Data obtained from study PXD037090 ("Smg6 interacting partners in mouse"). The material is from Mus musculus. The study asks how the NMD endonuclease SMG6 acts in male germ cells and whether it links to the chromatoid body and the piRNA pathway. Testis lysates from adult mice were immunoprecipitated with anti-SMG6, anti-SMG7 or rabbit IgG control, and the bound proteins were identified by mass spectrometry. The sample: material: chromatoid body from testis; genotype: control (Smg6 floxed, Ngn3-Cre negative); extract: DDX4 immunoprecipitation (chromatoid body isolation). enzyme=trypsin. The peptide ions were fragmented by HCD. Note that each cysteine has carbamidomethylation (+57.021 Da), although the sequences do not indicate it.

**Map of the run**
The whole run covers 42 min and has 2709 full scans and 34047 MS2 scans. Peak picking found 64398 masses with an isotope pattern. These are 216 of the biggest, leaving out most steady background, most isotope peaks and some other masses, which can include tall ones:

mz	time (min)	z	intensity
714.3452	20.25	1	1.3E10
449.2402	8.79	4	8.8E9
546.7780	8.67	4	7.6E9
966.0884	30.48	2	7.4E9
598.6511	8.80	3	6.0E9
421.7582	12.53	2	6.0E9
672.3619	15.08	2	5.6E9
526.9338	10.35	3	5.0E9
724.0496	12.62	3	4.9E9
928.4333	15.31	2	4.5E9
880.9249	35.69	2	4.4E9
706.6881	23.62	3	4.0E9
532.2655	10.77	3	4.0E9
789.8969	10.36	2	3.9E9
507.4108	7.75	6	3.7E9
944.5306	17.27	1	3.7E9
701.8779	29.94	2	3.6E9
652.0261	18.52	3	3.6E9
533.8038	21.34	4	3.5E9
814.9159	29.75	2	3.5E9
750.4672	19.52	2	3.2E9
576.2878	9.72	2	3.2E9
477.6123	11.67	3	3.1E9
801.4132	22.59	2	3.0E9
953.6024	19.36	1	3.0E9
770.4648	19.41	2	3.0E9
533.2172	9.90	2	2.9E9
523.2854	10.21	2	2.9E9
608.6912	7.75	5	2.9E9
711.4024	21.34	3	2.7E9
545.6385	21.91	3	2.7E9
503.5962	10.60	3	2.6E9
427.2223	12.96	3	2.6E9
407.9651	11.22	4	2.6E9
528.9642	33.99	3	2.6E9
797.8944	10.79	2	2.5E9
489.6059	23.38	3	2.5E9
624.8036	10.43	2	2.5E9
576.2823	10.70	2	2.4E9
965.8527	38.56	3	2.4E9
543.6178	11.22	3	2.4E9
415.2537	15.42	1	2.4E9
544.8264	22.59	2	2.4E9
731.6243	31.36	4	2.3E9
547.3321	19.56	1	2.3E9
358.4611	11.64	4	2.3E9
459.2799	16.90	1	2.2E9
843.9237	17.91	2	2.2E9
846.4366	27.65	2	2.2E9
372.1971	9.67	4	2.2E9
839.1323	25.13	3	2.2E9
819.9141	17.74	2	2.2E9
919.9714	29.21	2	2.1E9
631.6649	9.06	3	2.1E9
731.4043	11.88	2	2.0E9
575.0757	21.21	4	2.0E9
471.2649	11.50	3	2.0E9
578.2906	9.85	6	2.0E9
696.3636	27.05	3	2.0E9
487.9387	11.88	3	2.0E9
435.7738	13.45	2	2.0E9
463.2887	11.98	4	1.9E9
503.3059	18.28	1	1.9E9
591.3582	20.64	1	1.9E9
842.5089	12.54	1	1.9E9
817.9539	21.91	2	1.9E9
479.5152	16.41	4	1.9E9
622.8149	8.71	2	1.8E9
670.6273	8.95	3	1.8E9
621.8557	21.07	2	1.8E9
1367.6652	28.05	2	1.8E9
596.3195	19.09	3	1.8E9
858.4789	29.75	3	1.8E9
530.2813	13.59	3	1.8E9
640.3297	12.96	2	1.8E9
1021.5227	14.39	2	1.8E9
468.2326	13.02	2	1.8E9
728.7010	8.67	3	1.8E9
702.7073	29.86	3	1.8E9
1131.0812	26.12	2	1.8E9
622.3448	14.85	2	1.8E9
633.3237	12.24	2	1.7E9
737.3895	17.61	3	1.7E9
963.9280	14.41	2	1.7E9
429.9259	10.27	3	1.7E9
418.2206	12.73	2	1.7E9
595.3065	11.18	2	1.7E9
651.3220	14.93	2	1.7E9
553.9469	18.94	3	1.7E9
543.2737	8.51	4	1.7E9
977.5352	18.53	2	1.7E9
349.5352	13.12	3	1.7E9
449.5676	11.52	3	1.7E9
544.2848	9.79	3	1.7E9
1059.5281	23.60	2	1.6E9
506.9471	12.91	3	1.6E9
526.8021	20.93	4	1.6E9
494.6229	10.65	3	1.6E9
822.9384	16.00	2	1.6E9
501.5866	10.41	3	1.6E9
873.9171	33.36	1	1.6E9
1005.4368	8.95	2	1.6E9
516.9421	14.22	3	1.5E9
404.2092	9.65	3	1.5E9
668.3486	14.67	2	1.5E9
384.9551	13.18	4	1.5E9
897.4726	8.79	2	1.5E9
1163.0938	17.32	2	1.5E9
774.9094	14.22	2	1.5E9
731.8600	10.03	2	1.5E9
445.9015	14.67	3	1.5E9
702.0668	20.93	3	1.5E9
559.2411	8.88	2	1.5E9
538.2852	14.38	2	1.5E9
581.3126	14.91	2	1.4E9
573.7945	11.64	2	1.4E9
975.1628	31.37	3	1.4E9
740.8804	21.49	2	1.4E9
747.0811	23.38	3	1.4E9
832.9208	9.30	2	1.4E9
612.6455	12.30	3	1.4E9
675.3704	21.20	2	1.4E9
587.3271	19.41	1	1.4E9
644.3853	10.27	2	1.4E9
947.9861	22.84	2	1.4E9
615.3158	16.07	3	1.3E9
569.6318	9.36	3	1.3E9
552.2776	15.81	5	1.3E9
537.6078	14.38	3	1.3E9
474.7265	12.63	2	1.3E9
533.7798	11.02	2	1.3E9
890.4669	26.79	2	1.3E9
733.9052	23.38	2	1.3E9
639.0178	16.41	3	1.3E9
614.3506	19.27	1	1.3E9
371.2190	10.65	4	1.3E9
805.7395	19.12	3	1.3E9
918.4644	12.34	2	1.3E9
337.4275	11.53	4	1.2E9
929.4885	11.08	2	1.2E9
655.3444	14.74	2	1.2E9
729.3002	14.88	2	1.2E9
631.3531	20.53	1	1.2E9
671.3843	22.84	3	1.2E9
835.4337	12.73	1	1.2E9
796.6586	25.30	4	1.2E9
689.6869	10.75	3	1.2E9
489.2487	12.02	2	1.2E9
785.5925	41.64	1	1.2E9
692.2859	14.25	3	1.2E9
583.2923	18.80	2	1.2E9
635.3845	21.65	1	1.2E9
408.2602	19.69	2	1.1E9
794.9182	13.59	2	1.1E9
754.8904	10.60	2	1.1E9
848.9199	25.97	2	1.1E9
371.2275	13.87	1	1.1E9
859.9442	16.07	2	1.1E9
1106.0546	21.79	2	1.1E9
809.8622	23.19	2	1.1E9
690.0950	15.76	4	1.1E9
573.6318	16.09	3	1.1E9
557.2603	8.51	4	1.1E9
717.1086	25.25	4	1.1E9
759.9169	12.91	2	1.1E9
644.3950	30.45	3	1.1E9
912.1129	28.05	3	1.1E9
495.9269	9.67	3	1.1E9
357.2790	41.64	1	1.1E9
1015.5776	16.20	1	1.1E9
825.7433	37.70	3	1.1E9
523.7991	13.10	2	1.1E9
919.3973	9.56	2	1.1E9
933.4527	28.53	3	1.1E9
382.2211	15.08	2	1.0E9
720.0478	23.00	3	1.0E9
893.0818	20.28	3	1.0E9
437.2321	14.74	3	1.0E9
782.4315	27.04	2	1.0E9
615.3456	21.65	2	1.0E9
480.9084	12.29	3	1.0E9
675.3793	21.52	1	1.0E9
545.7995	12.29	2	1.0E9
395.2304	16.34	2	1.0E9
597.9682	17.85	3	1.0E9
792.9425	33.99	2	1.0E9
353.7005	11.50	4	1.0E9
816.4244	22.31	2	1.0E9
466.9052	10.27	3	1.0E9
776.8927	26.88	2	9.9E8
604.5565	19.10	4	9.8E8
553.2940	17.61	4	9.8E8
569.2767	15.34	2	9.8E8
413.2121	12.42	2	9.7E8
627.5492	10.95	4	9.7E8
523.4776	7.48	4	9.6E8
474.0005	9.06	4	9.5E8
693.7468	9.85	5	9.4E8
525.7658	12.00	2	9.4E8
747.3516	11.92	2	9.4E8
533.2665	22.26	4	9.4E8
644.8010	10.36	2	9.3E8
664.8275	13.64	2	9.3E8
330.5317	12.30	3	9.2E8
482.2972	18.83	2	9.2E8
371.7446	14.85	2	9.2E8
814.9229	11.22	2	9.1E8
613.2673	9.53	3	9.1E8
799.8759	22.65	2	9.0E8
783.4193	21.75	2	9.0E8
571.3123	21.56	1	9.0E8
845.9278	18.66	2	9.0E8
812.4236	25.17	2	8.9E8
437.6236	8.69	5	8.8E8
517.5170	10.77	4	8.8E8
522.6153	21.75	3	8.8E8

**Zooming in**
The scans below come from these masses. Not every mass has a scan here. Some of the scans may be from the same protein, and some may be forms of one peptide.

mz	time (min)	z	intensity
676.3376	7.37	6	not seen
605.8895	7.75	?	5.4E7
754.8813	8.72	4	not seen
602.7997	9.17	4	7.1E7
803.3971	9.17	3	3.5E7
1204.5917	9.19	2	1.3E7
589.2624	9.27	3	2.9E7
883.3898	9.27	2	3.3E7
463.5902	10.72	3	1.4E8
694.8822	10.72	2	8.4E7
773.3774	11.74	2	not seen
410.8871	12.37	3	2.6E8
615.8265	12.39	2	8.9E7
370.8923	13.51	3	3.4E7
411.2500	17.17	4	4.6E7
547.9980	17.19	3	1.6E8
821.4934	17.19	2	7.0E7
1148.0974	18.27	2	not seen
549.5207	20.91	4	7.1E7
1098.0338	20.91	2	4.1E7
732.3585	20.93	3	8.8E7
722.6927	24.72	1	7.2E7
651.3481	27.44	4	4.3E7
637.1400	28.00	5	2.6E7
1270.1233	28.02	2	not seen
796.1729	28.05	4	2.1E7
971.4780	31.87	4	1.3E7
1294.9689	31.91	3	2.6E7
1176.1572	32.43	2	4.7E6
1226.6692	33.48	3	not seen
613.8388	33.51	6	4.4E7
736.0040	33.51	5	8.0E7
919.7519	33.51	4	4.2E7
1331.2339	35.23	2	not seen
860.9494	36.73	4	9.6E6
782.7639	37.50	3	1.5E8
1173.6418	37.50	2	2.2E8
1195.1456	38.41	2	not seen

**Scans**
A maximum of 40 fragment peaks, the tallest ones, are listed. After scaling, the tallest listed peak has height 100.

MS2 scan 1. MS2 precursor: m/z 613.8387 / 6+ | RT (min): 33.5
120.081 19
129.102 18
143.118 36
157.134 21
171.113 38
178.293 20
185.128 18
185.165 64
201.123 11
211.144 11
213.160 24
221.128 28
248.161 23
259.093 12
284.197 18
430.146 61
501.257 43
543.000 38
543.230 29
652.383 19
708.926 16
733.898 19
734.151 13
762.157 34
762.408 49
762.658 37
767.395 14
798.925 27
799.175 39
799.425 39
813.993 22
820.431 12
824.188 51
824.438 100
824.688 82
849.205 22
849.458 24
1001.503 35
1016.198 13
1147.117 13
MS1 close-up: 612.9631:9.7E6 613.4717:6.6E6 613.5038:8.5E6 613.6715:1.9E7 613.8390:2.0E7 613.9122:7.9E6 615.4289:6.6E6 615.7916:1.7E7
First choice: VALVTFNSAAHNKPSLIRDLLDSVLPHLYNETK with an M+2 precursor (prob. 55%); else something else (prob. 45%)
From: Cullin-associated NEDD8-dissociated protein 1 (Cand1, Q6ZQ38), if the peptide is right
Ion assignments: {"248.161": "y2", "767.395": "y6", "1001.503": "y8", "501.257": "y8++", "171.113": "b2", "284.197": "b3", "129.102": "y1-H2O", "143.118": "a2", "120.081": "imm F"}

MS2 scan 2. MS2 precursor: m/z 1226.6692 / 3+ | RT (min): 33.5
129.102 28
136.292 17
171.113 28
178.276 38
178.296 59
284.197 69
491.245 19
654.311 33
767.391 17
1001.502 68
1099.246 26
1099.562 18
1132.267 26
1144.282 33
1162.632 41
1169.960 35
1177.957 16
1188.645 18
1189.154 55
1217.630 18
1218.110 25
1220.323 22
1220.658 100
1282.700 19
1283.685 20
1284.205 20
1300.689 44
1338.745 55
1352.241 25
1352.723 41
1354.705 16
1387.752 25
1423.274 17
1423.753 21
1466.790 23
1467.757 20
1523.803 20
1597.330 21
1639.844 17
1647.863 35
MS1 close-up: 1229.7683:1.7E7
First choice: VALVTFNSAAHN[Deamidated]KPSLIRDLLDSVLPHLYNETK with an M+1 precursor (prob. 90%)
From: Cullin-associated NEDD8-dissociated protein 1 (Cand1, Q6ZQ38)
Ion assignments: {"491.245": "y4", "654.311": "y5", "767.391": "y6", "1001.502": "y8", "1300.689": "y11", "1283.685": "y22++", "1352.241": "y23++", "1387.752": "y24++", "1423.274": "y25++", "1466.790": "y26++", "1523.803": "y27++", "1597.330": "y28++", "1647.863": "y29++", "171.113": "b2", "284.197": "b3", "1354.705": "b13", "1189.154": "b22++", "1338.745": "b25++", "129.102": "y1-H2O", "1282.700": "y11-H2O", "1220.323": "p-H2O+++", "1220.658": "p-NH3+++"}

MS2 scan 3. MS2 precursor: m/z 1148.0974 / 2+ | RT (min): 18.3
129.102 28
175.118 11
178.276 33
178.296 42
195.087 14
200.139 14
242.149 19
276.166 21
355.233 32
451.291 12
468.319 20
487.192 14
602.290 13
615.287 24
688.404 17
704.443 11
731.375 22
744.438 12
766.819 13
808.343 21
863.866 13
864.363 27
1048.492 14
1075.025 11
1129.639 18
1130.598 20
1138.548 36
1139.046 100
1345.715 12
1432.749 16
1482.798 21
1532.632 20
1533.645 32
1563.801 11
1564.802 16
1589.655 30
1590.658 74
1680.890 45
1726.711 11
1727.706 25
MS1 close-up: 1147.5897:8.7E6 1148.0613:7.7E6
First choice: HGYEKPTPIQTQAIPAIMSGR (prob. 90%)
From: Probable ATP-dependent RNA helicase DDX46 (Ddx46, Q569Z5)
Ion assignments: {"175.118": "y1", "731.375": "y7", "1482.798": "y14", "1680.890": "y16", "195.087": "b2", "487.192": "b4", "615.287": "b5", "1564.802": "b14"}
Probably mixed in: QLIIVHGPPEASQDLAECCR, 2+, precursor 1147.06. Ions: b2 242.149, b3 355.233, b4 468.319, b6 704.443, y6 808.343, y13 1532.632, y14 1589.655, y15 1726.711

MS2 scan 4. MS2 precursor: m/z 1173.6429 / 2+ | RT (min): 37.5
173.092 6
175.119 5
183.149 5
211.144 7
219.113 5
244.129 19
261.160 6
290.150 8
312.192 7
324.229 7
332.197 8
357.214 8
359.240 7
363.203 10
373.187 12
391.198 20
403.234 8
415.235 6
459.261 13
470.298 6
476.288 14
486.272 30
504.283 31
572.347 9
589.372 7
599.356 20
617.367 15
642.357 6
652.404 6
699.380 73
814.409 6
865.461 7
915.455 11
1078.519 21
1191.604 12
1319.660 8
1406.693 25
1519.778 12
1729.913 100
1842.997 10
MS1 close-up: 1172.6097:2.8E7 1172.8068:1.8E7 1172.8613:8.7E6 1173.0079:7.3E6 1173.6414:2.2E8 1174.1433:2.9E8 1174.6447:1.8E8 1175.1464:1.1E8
First choice: TAAFLLPILSQIYTDGPGEALR (prob. 99%)
From: Putative ATP-dependent RNA helicase Pl10 (D1Pas1, P16381)
Ion assignments: {"175.119": "y1", "359.240": "y3", "642.357": "y6", "699.380": "y7", "814.409": "y8", "915.455": "y9", "1078.519": "y10", "1191.604": "y11", "1319.660": "y12", "1406.693": "y13", "1519.778": "y14", "1729.913": "y16", "865.461": "y16++", "1842.997": "y17", "173.092": "b2", "244.129": "b3", "391.198": "b4", "504.283": "b5", "617.367": "b6", "373.187": "b4-H2O", "486.272": "b5-H2O", "599.356": "b6-H2O", "363.203": "a4", "476.288": "a5", "589.372": "a6", "183.149": "int LP-CO", "211.144": "int LP", "219.113": "int AF", "261.160": "int FL", "290.150": "int AAF", "324.229": "int LLP", "332.197": "int AFL", "403.234": "int AAFL", "652.404": "int PILSQI"}

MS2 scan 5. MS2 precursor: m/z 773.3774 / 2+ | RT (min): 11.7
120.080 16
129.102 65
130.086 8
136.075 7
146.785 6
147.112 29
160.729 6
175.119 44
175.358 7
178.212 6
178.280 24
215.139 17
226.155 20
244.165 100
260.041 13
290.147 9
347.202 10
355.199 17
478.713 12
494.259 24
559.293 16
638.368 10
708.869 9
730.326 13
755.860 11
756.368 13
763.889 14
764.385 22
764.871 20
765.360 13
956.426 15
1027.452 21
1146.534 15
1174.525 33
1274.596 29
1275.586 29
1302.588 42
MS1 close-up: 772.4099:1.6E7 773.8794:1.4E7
First choice: ACLDRNPEAFQPK (prob. 99%)
From: Tesmin (Tesmin, Q9WTJ6)
Ion assignments: {"147.112": "y1", "244.165": "y2", "730.326": "b6", "956.426": "b8", "478.713": "b8++", "1027.452": "b9", "1174.525": "b10", "1302.588": "b11", "129.102": "y1-H2O", "130.086": "y1-NH3", "226.155": "y2-H2O", "355.199": "y3-NH3", "1146.534": "a10", "1274.596": "a11", "764.871": "p-NH3++", "120.080": "imm F"}

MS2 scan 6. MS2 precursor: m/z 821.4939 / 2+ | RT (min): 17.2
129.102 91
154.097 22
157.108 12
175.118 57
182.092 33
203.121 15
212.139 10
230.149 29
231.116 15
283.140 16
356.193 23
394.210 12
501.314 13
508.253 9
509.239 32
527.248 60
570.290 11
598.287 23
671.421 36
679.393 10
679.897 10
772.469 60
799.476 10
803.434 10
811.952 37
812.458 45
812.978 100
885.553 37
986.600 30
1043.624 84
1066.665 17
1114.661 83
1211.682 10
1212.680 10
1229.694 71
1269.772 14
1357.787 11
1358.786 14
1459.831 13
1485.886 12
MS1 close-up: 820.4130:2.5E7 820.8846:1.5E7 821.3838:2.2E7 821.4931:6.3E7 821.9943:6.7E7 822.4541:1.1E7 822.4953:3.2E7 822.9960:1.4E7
First choice: RKQYPISLVLAPTR (prob. 90%)
From: Putative ATP-dependent RNA helicase Pl10 (D1Pas1, P16381) (or a close relative)
Ion assignments: {"175.118": "y1", "1066.665": "y10", "1357.787": "y12", "679.393": "y12++", "1485.886": "y13", "1269.772": "b11", "157.108": "y1-H2O", "356.193": "y3-NH3", "812.978": "p-NH3++", "679.897": "y12++ iso1", "1358.786": "y12 iso1"}

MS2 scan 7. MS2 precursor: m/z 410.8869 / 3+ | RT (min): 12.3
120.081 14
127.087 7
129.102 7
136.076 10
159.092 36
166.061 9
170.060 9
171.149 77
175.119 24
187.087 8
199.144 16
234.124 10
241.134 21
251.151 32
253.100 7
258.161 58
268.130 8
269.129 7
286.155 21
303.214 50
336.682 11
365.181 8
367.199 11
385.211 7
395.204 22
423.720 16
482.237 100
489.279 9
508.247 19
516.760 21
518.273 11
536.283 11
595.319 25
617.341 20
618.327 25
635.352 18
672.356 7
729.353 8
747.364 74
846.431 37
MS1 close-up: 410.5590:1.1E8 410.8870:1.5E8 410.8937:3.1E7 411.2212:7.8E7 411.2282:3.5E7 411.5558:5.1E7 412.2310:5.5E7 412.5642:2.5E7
First choice: VVWVEEADKR (prob. 99%)
From: Putative ATP-dependent RNA helicase Pl10 (D1Pas1, P16381)
Ion assignments: {"175.119": "y1", "303.214": "y2", "489.279": "y4", "618.327": "y5", "747.364": "y6", "846.431": "y7", "423.720": "y7++", "516.760": "y8++", "199.144": "b2", "729.353": "y6-H2O", "365.181": "y6-H2O++", "508.247": "y8-NH3++", "595.319": "b5-H2O", "171.149": "a2", "258.161": "int VW-CO", "286.155": "int VW", "159.092": "imm W"}
Probably mixed in: IHPTSVISGYR, 3+, precursor 410.56. Ions: b2 251.151, y3 395.204, y4 482.237, b5 536.283, b6 635.352

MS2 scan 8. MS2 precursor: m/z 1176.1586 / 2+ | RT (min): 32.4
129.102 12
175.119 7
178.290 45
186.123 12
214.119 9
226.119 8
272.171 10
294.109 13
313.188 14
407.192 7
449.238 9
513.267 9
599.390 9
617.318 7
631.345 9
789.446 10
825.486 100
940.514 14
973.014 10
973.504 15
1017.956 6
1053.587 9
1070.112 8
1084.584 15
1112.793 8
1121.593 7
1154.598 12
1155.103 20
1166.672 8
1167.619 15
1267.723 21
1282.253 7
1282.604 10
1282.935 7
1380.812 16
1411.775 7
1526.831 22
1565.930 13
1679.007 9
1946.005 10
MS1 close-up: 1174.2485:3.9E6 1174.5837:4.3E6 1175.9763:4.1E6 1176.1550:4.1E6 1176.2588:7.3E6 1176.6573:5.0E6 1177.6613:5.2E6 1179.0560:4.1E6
First choice: NVVAECLGKLTLIDPETLLPR (prob. 99%)
From: Cullin-associated NEDD8-dissociated protein 1 (Cand1, Q6ZQ38)
Ion assignments: {"175.119": "y1", "272.171": "y2", "599.390": "y5", "825.486": "y7", "940.514": "y8", "1053.587": "y9", "1166.672": "y10", "1267.723": "y11", "1380.812": "y12", "1565.930": "y14", "1679.007": "y15", "214.119": "b2", "313.188": "b3", "513.267": "b5", "1084.584": "b10", "1526.831": "b14", "186.123": "a2"}

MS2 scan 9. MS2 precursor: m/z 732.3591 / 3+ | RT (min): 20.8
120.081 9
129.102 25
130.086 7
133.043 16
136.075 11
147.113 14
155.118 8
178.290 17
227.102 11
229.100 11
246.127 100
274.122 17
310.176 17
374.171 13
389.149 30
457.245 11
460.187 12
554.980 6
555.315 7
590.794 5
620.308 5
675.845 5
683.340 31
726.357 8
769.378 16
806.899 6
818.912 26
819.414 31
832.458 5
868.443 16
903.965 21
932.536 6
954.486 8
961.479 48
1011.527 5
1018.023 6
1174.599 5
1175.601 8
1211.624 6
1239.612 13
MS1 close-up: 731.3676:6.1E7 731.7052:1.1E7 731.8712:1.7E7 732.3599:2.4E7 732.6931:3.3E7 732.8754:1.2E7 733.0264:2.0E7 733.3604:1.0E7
First choice: CLDAVVSTRHEMLPEFYK (prob. 99%)
From: Cullin-associated NEDD8-dissociated protein 1 (Cand1, Q6ZQ38)
Ion assignments: {"147.113": "y1", "310.176": "y2", "457.245": "y3", "683.340": "y5", "769.378": "y12++", "818.912": "y13++", "868.443": "y14++", "903.965": "y15++", "961.479": "y16++", "1018.023": "y17++", "274.122": "b2", "389.149": "b3", "460.187": "b4", "129.102": "y1-H2O", "130.086": "y1-NH3", "133.043": "a1", "246.127": "a2", "726.357": "p-H2O+++", "227.102": "int PE", "374.171": "int PEF", "120.081": "imm F", "136.075": "imm Y", "819.414": "y13++ iso1"}

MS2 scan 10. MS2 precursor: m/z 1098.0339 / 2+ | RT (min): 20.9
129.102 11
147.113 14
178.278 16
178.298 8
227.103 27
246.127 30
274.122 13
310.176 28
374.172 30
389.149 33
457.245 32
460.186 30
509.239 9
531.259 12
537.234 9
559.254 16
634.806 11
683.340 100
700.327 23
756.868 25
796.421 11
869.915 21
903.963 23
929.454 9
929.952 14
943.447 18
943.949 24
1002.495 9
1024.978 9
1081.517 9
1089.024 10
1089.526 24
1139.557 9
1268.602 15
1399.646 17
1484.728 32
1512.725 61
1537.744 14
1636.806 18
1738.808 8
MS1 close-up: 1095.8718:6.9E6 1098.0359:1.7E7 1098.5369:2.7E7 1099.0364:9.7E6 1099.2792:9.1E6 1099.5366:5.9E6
Same neutral mass as scan 9, in a different charge state and at about the same time. Shared peaks include that scan's b2, b3, b4, y1, y2, y3, y5 and y15++.
First choice: CLDAVVSTRHEMLPEFYK (prob. 99%)
From: Cullin-associated NEDD8-dissociated protein 1 (Cand1, Q6ZQ38)
Ion assignments: {"147.113": "y1", "310.176": "y2", "457.245": "y3", "683.340": "y5", "796.421": "y6", "1537.744": "y12", "1636.806": "y13", "903.963": "y15++", "274.122": "b2", "389.149": "b3", "460.186": "b4", "559.254": "b5", "1002.495": "b9", "1139.557": "b10", "1268.602": "b11", "634.806": "b11++", "1399.646": "b12", "700.327": "b12++", "1512.725": "b13", "756.868": "b13++", "1738.808": "b15", "869.915": "b15++", "943.447": "b16++", "1024.978": "b17++", "129.102": "y1-H2O", "246.127": "a2", "531.259": "a5", "1484.728": "a13", "1089.024": "p-H2O++", "1089.526": "p-NH3++", "227.103": "int PE", "374.172": "int EML", "537.234": "int PEFY", "943.949": "b16++ iso1"}

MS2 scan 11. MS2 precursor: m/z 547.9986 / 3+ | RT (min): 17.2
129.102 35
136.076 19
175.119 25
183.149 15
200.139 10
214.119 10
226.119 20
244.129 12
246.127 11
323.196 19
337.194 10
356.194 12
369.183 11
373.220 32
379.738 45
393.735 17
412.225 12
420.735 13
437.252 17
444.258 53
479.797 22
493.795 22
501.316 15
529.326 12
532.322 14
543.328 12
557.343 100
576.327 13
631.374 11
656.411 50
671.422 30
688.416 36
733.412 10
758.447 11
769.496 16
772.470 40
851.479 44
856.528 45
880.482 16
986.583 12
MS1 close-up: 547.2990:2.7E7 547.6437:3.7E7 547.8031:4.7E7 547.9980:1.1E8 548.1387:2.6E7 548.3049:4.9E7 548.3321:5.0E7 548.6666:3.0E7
First choice: RKQYPISLVLAPTR (prob. 99%)
From: Putative ATP-dependent RNA helicase Pl10 (D1Pas1, P16381) (or a close relative)
Ion assignments: {"175.119": "y1", "373.220": "y3", "444.258": "y4", "557.343": "y5", "656.411": "y6", "769.496": "y7", "856.528": "y8", "576.327": "b4", "337.194": "b5++", "393.735": "b6++", "437.252": "b7++", "986.583": "b8", "493.795": "b8++", "543.328": "b9++", "356.194": "y3-NH3", "214.119": "y4-NH3++", "136.076": "imm Y"}

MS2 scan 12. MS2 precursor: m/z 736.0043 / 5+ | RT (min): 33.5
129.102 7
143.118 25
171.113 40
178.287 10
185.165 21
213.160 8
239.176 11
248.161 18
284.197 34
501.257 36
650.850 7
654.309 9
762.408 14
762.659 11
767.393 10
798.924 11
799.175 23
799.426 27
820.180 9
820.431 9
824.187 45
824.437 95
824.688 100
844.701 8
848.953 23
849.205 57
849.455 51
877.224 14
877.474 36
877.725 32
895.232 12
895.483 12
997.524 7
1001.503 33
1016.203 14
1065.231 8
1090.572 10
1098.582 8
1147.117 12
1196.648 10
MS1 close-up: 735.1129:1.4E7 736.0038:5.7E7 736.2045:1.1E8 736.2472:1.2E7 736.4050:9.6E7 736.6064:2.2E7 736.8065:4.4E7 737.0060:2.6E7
First choice: VALVTFNSAAHNKPSLIRDLLDSVLPHLYNETK (prob. 90%)
From: Cullin-associated NEDD8-dissociated protein 1 (Cand1, Q6ZQ38)
Ion assignments: {"248.161": "y2", "654.309": "y5", "767.393": "y6", "1001.503": "y8", "501.257": "y8++", "650.850": "y11++", "1098.582": "y29+++", "171.113": "b2", "284.197": "b3", "129.102": "y1-H2O", "143.118": "a2"}

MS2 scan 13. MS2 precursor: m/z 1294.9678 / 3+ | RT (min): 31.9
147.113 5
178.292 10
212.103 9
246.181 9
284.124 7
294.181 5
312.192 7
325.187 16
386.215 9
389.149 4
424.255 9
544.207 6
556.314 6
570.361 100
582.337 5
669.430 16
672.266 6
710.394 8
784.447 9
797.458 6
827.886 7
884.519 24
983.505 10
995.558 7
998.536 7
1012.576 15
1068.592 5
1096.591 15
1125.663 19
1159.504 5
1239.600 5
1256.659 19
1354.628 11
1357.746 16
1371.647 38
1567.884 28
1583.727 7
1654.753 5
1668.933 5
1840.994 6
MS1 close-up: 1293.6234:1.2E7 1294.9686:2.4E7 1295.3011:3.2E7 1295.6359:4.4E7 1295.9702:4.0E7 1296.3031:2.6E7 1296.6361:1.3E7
First choice: QTRPVQSWLCDPDAMEQGDTPLTMLQSQVPNIVK (prob. 99%)
From: Cullin-associated NEDD8-dissociated protein 1 (Cand1, Q6ZQ38)
Ion assignments: {"147.113": "y1", "246.181": "y2", "570.361": "y5", "669.430": "y6", "884.519": "y8", "1012.576": "y9", "1125.663": "y10", "1357.746": "y12", "1567.884": "y14", "784.447": "y14++", "1668.933": "y15", "1840.994": "y17", "386.215": "b3", "582.337": "b5", "710.394": "b6", "983.505": "b8", "1096.591": "b9", "1371.647": "b11", "1583.727": "b13", "1654.753": "b14", "827.886": "b14++", "995.558": "y9-NH3", "212.103": "b2-H2O", "1239.600": "b10-NH3", "1354.628": "b11-NH3", "1068.592": "a9", "284.124": "int PDA", "294.181": "int TPL-H2O", "312.192": "int TPL", "325.187": "int PVQ", "389.149": "int LCD", "424.255": "int VPNI", "544.207": "int PDAME", "556.314": "int PLTML", "672.266": "int PDAMEQ"}

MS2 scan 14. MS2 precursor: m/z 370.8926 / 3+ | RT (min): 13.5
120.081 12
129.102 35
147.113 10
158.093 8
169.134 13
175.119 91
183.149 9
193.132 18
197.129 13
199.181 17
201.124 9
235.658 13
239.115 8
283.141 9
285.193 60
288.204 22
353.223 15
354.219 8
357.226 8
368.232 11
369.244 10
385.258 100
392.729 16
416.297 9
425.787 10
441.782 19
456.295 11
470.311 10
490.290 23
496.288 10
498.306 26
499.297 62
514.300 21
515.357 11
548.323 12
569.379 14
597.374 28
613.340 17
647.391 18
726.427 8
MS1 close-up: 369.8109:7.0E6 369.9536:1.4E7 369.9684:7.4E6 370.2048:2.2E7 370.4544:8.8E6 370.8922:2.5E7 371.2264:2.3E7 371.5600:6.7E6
First choice: LDRLVEPLR (prob. 99%)
From: Cullin-associated NEDD8-dissociated protein 1 (Cand1, Q6ZQ38)
Ion assignments: {"175.119": "y1", "288.204": "y2", "385.258": "y3", "193.132": "y3++", "514.300": "y4", "441.782": "y7++", "499.297": "y8++", "498.306": "b4", "597.374": "b5", "158.093": "y1-NH3", "368.232": "y3-NH3", "496.288": "y4-H2O", "490.290": "y8-H2O++", "201.124": "a2", "357.226": "a3", "470.311": "a4", "569.379": "a5"}

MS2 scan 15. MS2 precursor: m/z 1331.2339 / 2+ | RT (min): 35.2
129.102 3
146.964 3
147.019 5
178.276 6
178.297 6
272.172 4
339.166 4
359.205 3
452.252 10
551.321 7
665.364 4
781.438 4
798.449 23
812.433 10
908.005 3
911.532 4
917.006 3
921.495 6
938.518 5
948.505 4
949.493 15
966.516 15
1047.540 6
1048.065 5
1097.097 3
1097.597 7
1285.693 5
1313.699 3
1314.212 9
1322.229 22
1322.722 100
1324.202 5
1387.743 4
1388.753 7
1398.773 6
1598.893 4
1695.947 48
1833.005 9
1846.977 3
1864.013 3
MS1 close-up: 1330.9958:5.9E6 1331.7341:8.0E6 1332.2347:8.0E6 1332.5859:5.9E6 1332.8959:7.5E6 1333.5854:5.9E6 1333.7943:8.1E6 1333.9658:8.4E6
First choice: QGGLLVNFHPSILTCLLPQLTSPR (prob. 90%)
From: Cullin-associated NEDD8-dissociated protein 1 (Cand1, Q6ZQ38)
Ion assignments: {"272.172": "y2", "359.205": "y3", "798.449": "y7", "911.532": "y8", "1285.693": "y11", "1398.773": "y12", "1598.893": "y14", "1695.947": "y15", "1833.005": "y16", "917.006": "y16++", "1097.097": "y19++", "966.516": "b9", "1864.013": "b17", "908.005": "y16-H2O++", "339.166": "b4-NH3", "452.252": "b5-NH3", "551.321": "b6-NH3", "665.364": "b7-NH3", "812.433": "b8-NH3", "948.505": "b9-H2O", "949.493": "b9-NH3", "1846.977": "b17-NH3", "938.518": "a9", "1322.229": "p-H2O++", "1322.722": "p-NH3++", "1097.597": "y19++ iso1"}

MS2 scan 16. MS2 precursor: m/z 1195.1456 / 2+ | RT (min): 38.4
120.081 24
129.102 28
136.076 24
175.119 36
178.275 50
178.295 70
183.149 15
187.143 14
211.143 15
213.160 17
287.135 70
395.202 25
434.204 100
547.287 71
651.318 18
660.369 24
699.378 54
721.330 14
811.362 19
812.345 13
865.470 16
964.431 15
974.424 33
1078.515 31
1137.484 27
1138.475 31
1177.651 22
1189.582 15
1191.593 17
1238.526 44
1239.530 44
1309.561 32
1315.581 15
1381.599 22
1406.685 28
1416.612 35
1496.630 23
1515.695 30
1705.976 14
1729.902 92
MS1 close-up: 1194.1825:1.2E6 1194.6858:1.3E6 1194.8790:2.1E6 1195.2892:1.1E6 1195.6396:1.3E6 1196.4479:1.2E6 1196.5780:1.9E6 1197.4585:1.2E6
First choice: [Carbamyl]-TAAFLLPILSQIYTDGPGEALR (prob. 40%); else something else (prob. 60%)
From: Putative ATP-dependent RNA helicase Pl10 (D1Pas1, P16381), if the peptide is right
Ion assignments: {"175.119": "y1", "699.378": "y7", "1078.515": "y10", "1191.593": "y11", "1406.685": "y13", "1729.902": "y16", "287.135": "b3", "434.204": "b4", "547.287": "b5", "660.369": "b6", "651.318": "y12-H2O++", "183.149": "int LP-CO", "211.143": "int LP", "120.081": "imm F", "136.076": "imm Y"}

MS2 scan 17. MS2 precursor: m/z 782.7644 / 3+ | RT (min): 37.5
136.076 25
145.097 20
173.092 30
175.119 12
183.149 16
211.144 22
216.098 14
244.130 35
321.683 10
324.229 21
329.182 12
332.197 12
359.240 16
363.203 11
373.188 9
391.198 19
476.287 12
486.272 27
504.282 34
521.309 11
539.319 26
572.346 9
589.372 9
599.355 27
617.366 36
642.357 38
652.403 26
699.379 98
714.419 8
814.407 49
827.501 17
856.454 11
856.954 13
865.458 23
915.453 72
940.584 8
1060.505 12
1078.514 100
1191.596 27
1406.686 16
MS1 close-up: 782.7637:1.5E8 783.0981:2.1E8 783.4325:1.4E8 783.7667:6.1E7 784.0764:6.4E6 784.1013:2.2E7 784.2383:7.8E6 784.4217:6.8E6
Same neutral mass as scan 4, at another charge and at about the same time. Recurring here: scan 4's y6, y7, y8, y9, y10, y11, y13 and y16++.
First choice: TAAFLLPILSQIYTDGPGEALR (prob. 99%)
From: Putative ATP-dependent RNA helicase Pl10 (D1Pas1, P16381)
Ion assignments: {"175.119": "y1", "359.240": "y3", "642.357": "y6", "321.683": "y6++", "699.379": "y7", "814.407": "y8", "915.453": "y9", "1078.514": "y10", "1191.596": "y11", "1406.686": "y13", "865.458": "y16++", "173.092": "b2", "244.130": "b3", "391.198": "b4", "504.282": "b5", "617.366": "b6", "714.419": "b7", "827.501": "b8", "940.584": "b9", "1060.505": "y10-H2O", "856.454": "y16-H2O++", "856.954": "y16-NH3++", "373.188": "b4-H2O", "486.272": "b5-H2O", "599.355": "b6-H2O", "145.097": "a2", "363.203": "a4", "476.287": "a5", "589.372": "a6", "183.149": "int LP-CO", "211.144": "int LP", "216.098": "int SQ", "324.229": "int LLP", "329.182": "int LSQ", "332.197": "int AFL", "539.319": "int PILSQ", "652.403": "int PILSQI", "136.076": "imm Y"}

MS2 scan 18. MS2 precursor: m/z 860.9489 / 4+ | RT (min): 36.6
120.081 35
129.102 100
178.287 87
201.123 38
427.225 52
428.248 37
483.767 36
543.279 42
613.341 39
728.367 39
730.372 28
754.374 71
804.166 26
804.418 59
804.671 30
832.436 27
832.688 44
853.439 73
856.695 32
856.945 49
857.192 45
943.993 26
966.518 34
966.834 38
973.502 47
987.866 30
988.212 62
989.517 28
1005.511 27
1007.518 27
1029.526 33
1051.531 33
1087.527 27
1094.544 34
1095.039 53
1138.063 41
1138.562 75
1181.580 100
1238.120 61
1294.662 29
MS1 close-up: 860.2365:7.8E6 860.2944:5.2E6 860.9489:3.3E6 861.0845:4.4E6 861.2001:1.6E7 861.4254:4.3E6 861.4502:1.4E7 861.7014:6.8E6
First choice: DLKADPNVLLSSSSQEVTKDLLDMIDHTSIR (prob. 90%)
From: Uncharacterized protein C3orf62 homolog (Q9D9C7)
Ion assignments: {"613.341": "y5", "728.367": "y6", "1087.527": "y9", "1007.518": "y17++", "1094.544": "y19++", "1138.063": "y20++", "1181.580": "y21++", "1238.120": "y22++", "1294.662": "y23++", "966.834": "y26+++", "428.248": "b4", "543.279": "b5", "754.374": "b7", "853.439": "b8", "427.225": "b8++", "966.518": "b9", "483.767": "b9++", "201.123": "a2", "856.695": "p-NH3++++", "856.945": "p-NH3++++ iso1", "857.192": "p-NH3++++ iso2", "1095.039": "y19++ iso1", "1138.562": "y20++ iso1"}

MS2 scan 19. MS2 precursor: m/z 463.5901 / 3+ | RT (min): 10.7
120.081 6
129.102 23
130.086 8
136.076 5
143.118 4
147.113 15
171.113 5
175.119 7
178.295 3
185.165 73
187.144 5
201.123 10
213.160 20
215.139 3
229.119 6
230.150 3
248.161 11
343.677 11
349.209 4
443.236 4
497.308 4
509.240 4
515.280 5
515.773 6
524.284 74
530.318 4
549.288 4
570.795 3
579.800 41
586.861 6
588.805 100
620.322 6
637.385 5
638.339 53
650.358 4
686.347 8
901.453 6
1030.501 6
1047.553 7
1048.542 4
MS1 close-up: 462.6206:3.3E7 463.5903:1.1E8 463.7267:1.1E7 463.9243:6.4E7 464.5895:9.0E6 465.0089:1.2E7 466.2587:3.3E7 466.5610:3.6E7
First choice: LVEPLRATCTTK (prob. 99%)
From: Cullin-associated NEDD8-dissociated protein 1 (Cand1, Q6ZQ38)
Ion assignments: {"147.113": "y1", "248.161": "y2", "349.209": "y3", "509.240": "y4", "1047.553": "y9", "524.284": "y9++", "588.805": "y10++", "638.339": "y11++", "213.160": "b2", "129.102": "y1-H2O", "130.086": "y1-NH3", "230.150": "y2-H2O", "515.280": "y9-H2O++", "515.773": "y9-NH3++", "579.800": "y10-H2O++", "185.165": "a2", "201.123": "int VE-CO", "229.119": "int VE"}

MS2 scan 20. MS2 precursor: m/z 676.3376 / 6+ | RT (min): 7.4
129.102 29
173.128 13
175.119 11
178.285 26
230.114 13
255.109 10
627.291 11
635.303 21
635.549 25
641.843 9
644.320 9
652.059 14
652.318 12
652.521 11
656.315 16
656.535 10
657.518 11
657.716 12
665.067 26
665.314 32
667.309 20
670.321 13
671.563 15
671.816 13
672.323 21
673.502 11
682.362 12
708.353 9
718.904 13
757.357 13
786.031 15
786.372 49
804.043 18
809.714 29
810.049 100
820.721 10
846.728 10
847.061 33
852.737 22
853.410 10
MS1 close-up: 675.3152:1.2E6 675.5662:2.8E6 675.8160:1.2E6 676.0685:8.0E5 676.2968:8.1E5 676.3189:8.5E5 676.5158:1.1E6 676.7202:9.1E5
First choice: not identified

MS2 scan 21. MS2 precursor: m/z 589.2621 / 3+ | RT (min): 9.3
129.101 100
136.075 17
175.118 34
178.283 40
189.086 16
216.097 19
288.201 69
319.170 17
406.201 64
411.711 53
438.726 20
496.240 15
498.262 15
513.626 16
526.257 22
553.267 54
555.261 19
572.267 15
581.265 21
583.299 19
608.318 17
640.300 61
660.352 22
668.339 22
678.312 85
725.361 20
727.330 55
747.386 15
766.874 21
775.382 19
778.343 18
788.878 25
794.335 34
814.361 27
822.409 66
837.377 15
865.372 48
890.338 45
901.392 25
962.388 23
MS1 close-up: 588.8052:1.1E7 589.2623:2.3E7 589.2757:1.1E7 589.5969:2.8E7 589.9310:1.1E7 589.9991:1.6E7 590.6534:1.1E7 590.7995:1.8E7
First choice: DYRQSSGASSSSFSSGR (prob. 99%)
From: Putative ATP-dependent RNA helicase Pl10 (D1Pas1, P16381)
Ion assignments: {"175.118": "y1", "319.170": "y3", "406.201": "y4", "553.267": "y5", "640.300": "y6", "727.330": "y7", "814.361": "y8", "901.392": "y9", "794.335": "b7", "865.372": "b8", "837.377": "a8", "216.097": "int SGA", "136.075": "imm Y"}

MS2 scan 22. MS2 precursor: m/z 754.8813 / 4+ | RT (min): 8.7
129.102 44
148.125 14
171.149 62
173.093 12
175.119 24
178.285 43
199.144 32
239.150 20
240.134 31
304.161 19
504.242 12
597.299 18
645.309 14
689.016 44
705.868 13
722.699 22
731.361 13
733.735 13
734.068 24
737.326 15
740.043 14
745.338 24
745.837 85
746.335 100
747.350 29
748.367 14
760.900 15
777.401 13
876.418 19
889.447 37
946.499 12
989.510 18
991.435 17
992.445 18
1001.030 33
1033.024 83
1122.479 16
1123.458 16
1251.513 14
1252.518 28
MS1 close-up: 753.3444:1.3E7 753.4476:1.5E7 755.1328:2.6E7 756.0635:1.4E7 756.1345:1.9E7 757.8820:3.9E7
First choice: none found

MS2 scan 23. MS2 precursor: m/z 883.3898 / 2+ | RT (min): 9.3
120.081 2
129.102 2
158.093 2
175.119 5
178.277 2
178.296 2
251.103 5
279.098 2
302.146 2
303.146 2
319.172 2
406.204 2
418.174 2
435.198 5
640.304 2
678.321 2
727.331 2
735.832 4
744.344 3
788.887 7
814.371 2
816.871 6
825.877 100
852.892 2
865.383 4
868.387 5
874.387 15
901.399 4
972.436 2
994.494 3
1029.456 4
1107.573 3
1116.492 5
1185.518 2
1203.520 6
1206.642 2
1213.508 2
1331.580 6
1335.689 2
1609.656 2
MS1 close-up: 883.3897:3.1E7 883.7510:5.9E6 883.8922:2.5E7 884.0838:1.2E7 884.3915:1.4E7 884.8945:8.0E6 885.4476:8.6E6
The same neutral mass as scan 21, in a different charge state and at about the same time. Shared peaks include scan 21's b8, y1, y3, y4, y6, y7, y8 and y9.
First choice: DYRQSSGASSSSFSSGR (prob. 99%)
From: Putative ATP-dependent RNA helicase Pl10 (D1Pas1, P16381)
Ion assignments: {"175.119": "y1", "319.172": "y3", "406.204": "y4", "640.304": "y6", "727.331": "y7", "814.371": "y8", "901.399": "y9", "972.436": "y10", "1029.456": "y11", "1116.492": "y12", "1203.520": "y13", "1331.580": "y14", "744.344": "y15++", "825.877": "y16++", "279.098": "b2", "435.198": "b3", "865.383": "b8", "1213.508": "b12", "158.093": "y1-NH3", "302.146": "y3-NH3", "1185.518": "y13-H2O", "735.832": "y15-NH3++", "816.871": "y16-H2O++", "418.174": "b3-NH3", "251.103": "a2", "874.387": "p-H2O++", "120.081": "imm F"}

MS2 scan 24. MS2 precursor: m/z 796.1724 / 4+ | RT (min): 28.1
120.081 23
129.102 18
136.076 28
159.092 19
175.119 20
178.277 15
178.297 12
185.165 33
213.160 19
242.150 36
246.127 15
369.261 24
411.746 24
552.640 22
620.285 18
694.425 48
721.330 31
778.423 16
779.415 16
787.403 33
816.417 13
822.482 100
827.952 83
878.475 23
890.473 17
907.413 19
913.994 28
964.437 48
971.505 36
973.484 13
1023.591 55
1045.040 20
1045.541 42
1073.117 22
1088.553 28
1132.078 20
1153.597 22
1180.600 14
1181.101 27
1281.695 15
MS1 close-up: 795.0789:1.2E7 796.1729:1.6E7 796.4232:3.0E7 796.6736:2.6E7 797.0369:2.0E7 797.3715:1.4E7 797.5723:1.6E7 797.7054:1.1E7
First choice: VIRPLDQPSSFDATPYIKDLFTCTIKR (prob. 99%)
From: Cullin-associated NEDD8-dissociated protein 1 (Cand1, Q6ZQ38)
Ion assignments: {"175.119": "y1", "778.423": "y6", "1153.597": "y9", "1281.695": "y10", "827.952": "y13++", "878.475": "y14++", "913.994": "y15++", "971.505": "y16++", "1045.040": "y17++", "1088.553": "y18++", "1132.078": "y19++", "1180.600": "y20++", "787.403": "y20+++", "213.160": "b2", "369.261": "b3", "694.425": "b6", "822.482": "b7", "411.746": "b7++", "185.165": "a2", "120.081": "imm F", "136.076": "imm Y", "1045.541": "y17++ iso1", "1181.101": "y20++ iso1"}

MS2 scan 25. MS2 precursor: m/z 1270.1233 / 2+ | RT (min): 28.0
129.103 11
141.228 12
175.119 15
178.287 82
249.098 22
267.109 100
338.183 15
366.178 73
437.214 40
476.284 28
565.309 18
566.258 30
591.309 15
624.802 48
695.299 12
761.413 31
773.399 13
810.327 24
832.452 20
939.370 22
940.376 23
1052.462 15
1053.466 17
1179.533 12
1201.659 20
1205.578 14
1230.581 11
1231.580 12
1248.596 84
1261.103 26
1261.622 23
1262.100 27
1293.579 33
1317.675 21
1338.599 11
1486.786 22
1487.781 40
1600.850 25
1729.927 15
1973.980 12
First choice: no confident match

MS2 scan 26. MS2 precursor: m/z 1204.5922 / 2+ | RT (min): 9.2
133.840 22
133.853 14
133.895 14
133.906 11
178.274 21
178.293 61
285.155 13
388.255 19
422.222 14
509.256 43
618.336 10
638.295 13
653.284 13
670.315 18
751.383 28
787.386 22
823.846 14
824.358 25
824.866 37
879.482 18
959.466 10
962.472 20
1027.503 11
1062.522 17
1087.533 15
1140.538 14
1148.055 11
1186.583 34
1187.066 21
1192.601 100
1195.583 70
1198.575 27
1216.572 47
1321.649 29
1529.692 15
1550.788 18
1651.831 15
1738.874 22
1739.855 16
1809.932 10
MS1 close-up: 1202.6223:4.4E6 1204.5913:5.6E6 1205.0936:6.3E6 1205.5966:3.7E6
First choice: IGNAENASTTKEPSEKLESTSSK (prob. 99%)
From: E3 ubiquitin-protein ligase RBBP6 (Rbbp6, P97868)
Ion assignments: {"422.222": "y4", "509.256": "y5", "638.295": "y6", "751.383": "y7", "879.482": "y8", "1192.601": "y11", "1321.649": "y12", "1550.788": "y14", "1651.831": "y15", "1738.874": "y16", "1809.932": "y17", "962.472": "y18++", "1062.522": "y20++", "1148.055": "y22++", "285.155": "b3", "670.315": "b7", "1087.533": "b11", "1216.572": "b12", "1529.692": "b15", "653.284": "b7-NH3", "1198.575": "b12-H2O", "1195.583": "p-H2O++"}

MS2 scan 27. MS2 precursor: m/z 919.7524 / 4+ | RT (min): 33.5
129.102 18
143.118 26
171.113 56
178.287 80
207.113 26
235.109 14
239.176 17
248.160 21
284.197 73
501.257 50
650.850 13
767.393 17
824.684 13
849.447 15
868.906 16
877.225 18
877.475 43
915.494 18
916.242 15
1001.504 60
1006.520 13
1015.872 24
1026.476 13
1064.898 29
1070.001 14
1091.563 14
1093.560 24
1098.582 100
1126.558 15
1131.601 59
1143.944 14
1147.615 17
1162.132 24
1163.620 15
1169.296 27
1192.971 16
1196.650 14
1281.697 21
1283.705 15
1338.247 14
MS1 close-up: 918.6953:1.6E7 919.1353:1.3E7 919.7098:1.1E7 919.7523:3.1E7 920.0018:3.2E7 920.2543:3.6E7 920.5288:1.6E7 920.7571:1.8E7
Same neutral mass as scan 12, at another charge and at about the same time. The peaks in common include that scan's b2, b3, y2, y6, y8, y8++, y11++ and y29+++.
First choice: VALVTFNSAAHNKPSLIRDLLDSVLPHLYNETK (prob. 90%)
From: Cullin-associated NEDD8-dissociated protein 1 (Cand1, Q6ZQ38)
Ion assignments: {"248.160": "y2", "767.393": "y6", "1001.504": "y8", "501.257": "y8++", "650.850": "y11++", "1162.132": "y20++", "1015.872": "y27+++", "1064.898": "y28+++", "1098.582": "y29+++", "1131.601": "y30+++", "1169.296": "y31+++", "877.225": "y31++++", "1192.971": "y32+++", "171.113": "b2", "284.197": "b3", "1281.697": "b24++", "1338.247": "b25++", "129.102": "y1-H2O", "143.118": "a2", "915.494": "p-NH3++++", "877.475": "y31++++ iso1"}

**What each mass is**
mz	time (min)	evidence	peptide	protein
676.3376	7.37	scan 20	unknown	-
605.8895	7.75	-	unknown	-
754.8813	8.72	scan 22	unknown	-
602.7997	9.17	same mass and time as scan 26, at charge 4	IGNAENASTTKEPSEKLESTSSK	Rbbp6
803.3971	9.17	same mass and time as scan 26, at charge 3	IGNAENASTTKEPSEKLESTSSK	Rbbp6
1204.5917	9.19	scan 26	IGNAENASTTKEPSEKLESTSSK	Rbbp6
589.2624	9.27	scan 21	DYRQSSGASSSSFSSGR	D1Pas1
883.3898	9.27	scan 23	DYRQSSGASSSSFSSGR	D1Pas1
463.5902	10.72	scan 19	LVEPLRATCTTK	Cand1
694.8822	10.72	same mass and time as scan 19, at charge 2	LVEPLRATCTTK	Cand1
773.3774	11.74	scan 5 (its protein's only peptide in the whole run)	ACLDRNPEAFQPK	Tesmin (rests on one peptide)
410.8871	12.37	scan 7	VVWVEEADKR	D1Pas1
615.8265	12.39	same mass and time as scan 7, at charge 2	VVWVEEADKR	D1Pas1
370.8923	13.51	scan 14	LDRLVEPLR	Cand1
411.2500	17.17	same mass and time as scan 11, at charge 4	RKQYPISLVLAPTR	D1Pas1 (or a close relative)
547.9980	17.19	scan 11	RKQYPISLVLAPTR	D1Pas1 (or a close relative)
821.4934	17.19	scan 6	RKQYPISLVLAPTR	D1Pas1 (or a close relative)
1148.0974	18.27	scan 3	HGYEKPTPIQTQAIPAIMSGR	Ddx46
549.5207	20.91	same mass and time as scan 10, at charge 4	CLDAVVSTRHEMLPEFYK	Cand1
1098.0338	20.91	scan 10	CLDAVVSTRHEMLPEFYK	Cand1
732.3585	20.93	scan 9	CLDAVVSTRHEMLPEFYK	Cand1
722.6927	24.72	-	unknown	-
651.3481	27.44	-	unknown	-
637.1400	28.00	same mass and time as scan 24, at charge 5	VIRPLDQPSSFDATPYIKDLFTCTIKR	Cand1
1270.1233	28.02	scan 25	unknown	-
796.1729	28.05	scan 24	VIRPLDQPSSFDATPYIKDLFTCTIKR	Cand1
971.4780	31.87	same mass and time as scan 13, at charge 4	QTRPVQSWLCDPDAMEQGDTPLTMLQSQVPNIVK	Cand1
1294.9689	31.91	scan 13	QTRPVQSWLCDPDAMEQGDTPLTMLQSQVPNIVK	Cand1
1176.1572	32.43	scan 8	NVVAECLGKLTLIDPETLLPR	Cand1
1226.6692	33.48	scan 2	VALVTFNSAAHN[Deamidated]KPSLIRDLLDSVLPHLYNETK with an M+1 precursor	Cand1
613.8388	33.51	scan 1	VALVTFNSAAHNKPSLIRDLLDSVLPHLYNETK with an M+2 precursor (uncertain)	Cand1, if the peptide is right
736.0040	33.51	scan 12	VALVTFNSAAHNKPSLIRDLLDSVLPHLYNETK	Cand1
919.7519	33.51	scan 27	VALVTFNSAAHNKPSLIRDLLDSVLPHLYNETK	Cand1
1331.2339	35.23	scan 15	QGGLLVNFHPSILTCLLPQLTSPR	Cand1
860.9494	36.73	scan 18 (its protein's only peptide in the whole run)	DLKADPNVLLSSSSQEVTKDLLDMIDHTSIR	Uncharacterized protein C3orf62 homolog (Q9D9C7) (rests on one peptide)
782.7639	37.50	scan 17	TAAFLLPILSQIYTDGPGEALR	D1Pas1
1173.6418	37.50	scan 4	TAAFLLPILSQIYTDGPGEALR	D1Pas1
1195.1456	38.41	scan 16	[Carbamyl]-TAAFLLPILSQIYTDGPGEALR (only a guess)	D1Pas1, if the peptide is right

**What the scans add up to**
- Scans 2, 8, 9, 10, 12, 13, 14, 15, 19, 24 and 27: 8 peptides of Cullin-associated NEDD8-dissociated protein 1 (Cand1, Q6ZQ38). These scans cover residues 165-188, 356-373, 404-437, 549-575, 949-969, 1025-1057 and 1142-1156 of its 1230 residues. Scan 1 may belong here too.
- Scans 4, 6, 7, 11, 17, 21 and 23: 4 peptides of Putative ATP-dependent RNA helicase Pl10 (D1Pas1, P16381). These scans cover residues 230-251, 262-275, 418-427 and 599-615 of its 660 residues. 1 of the peptides could also come from a close relative. Scan 16 may belong here too.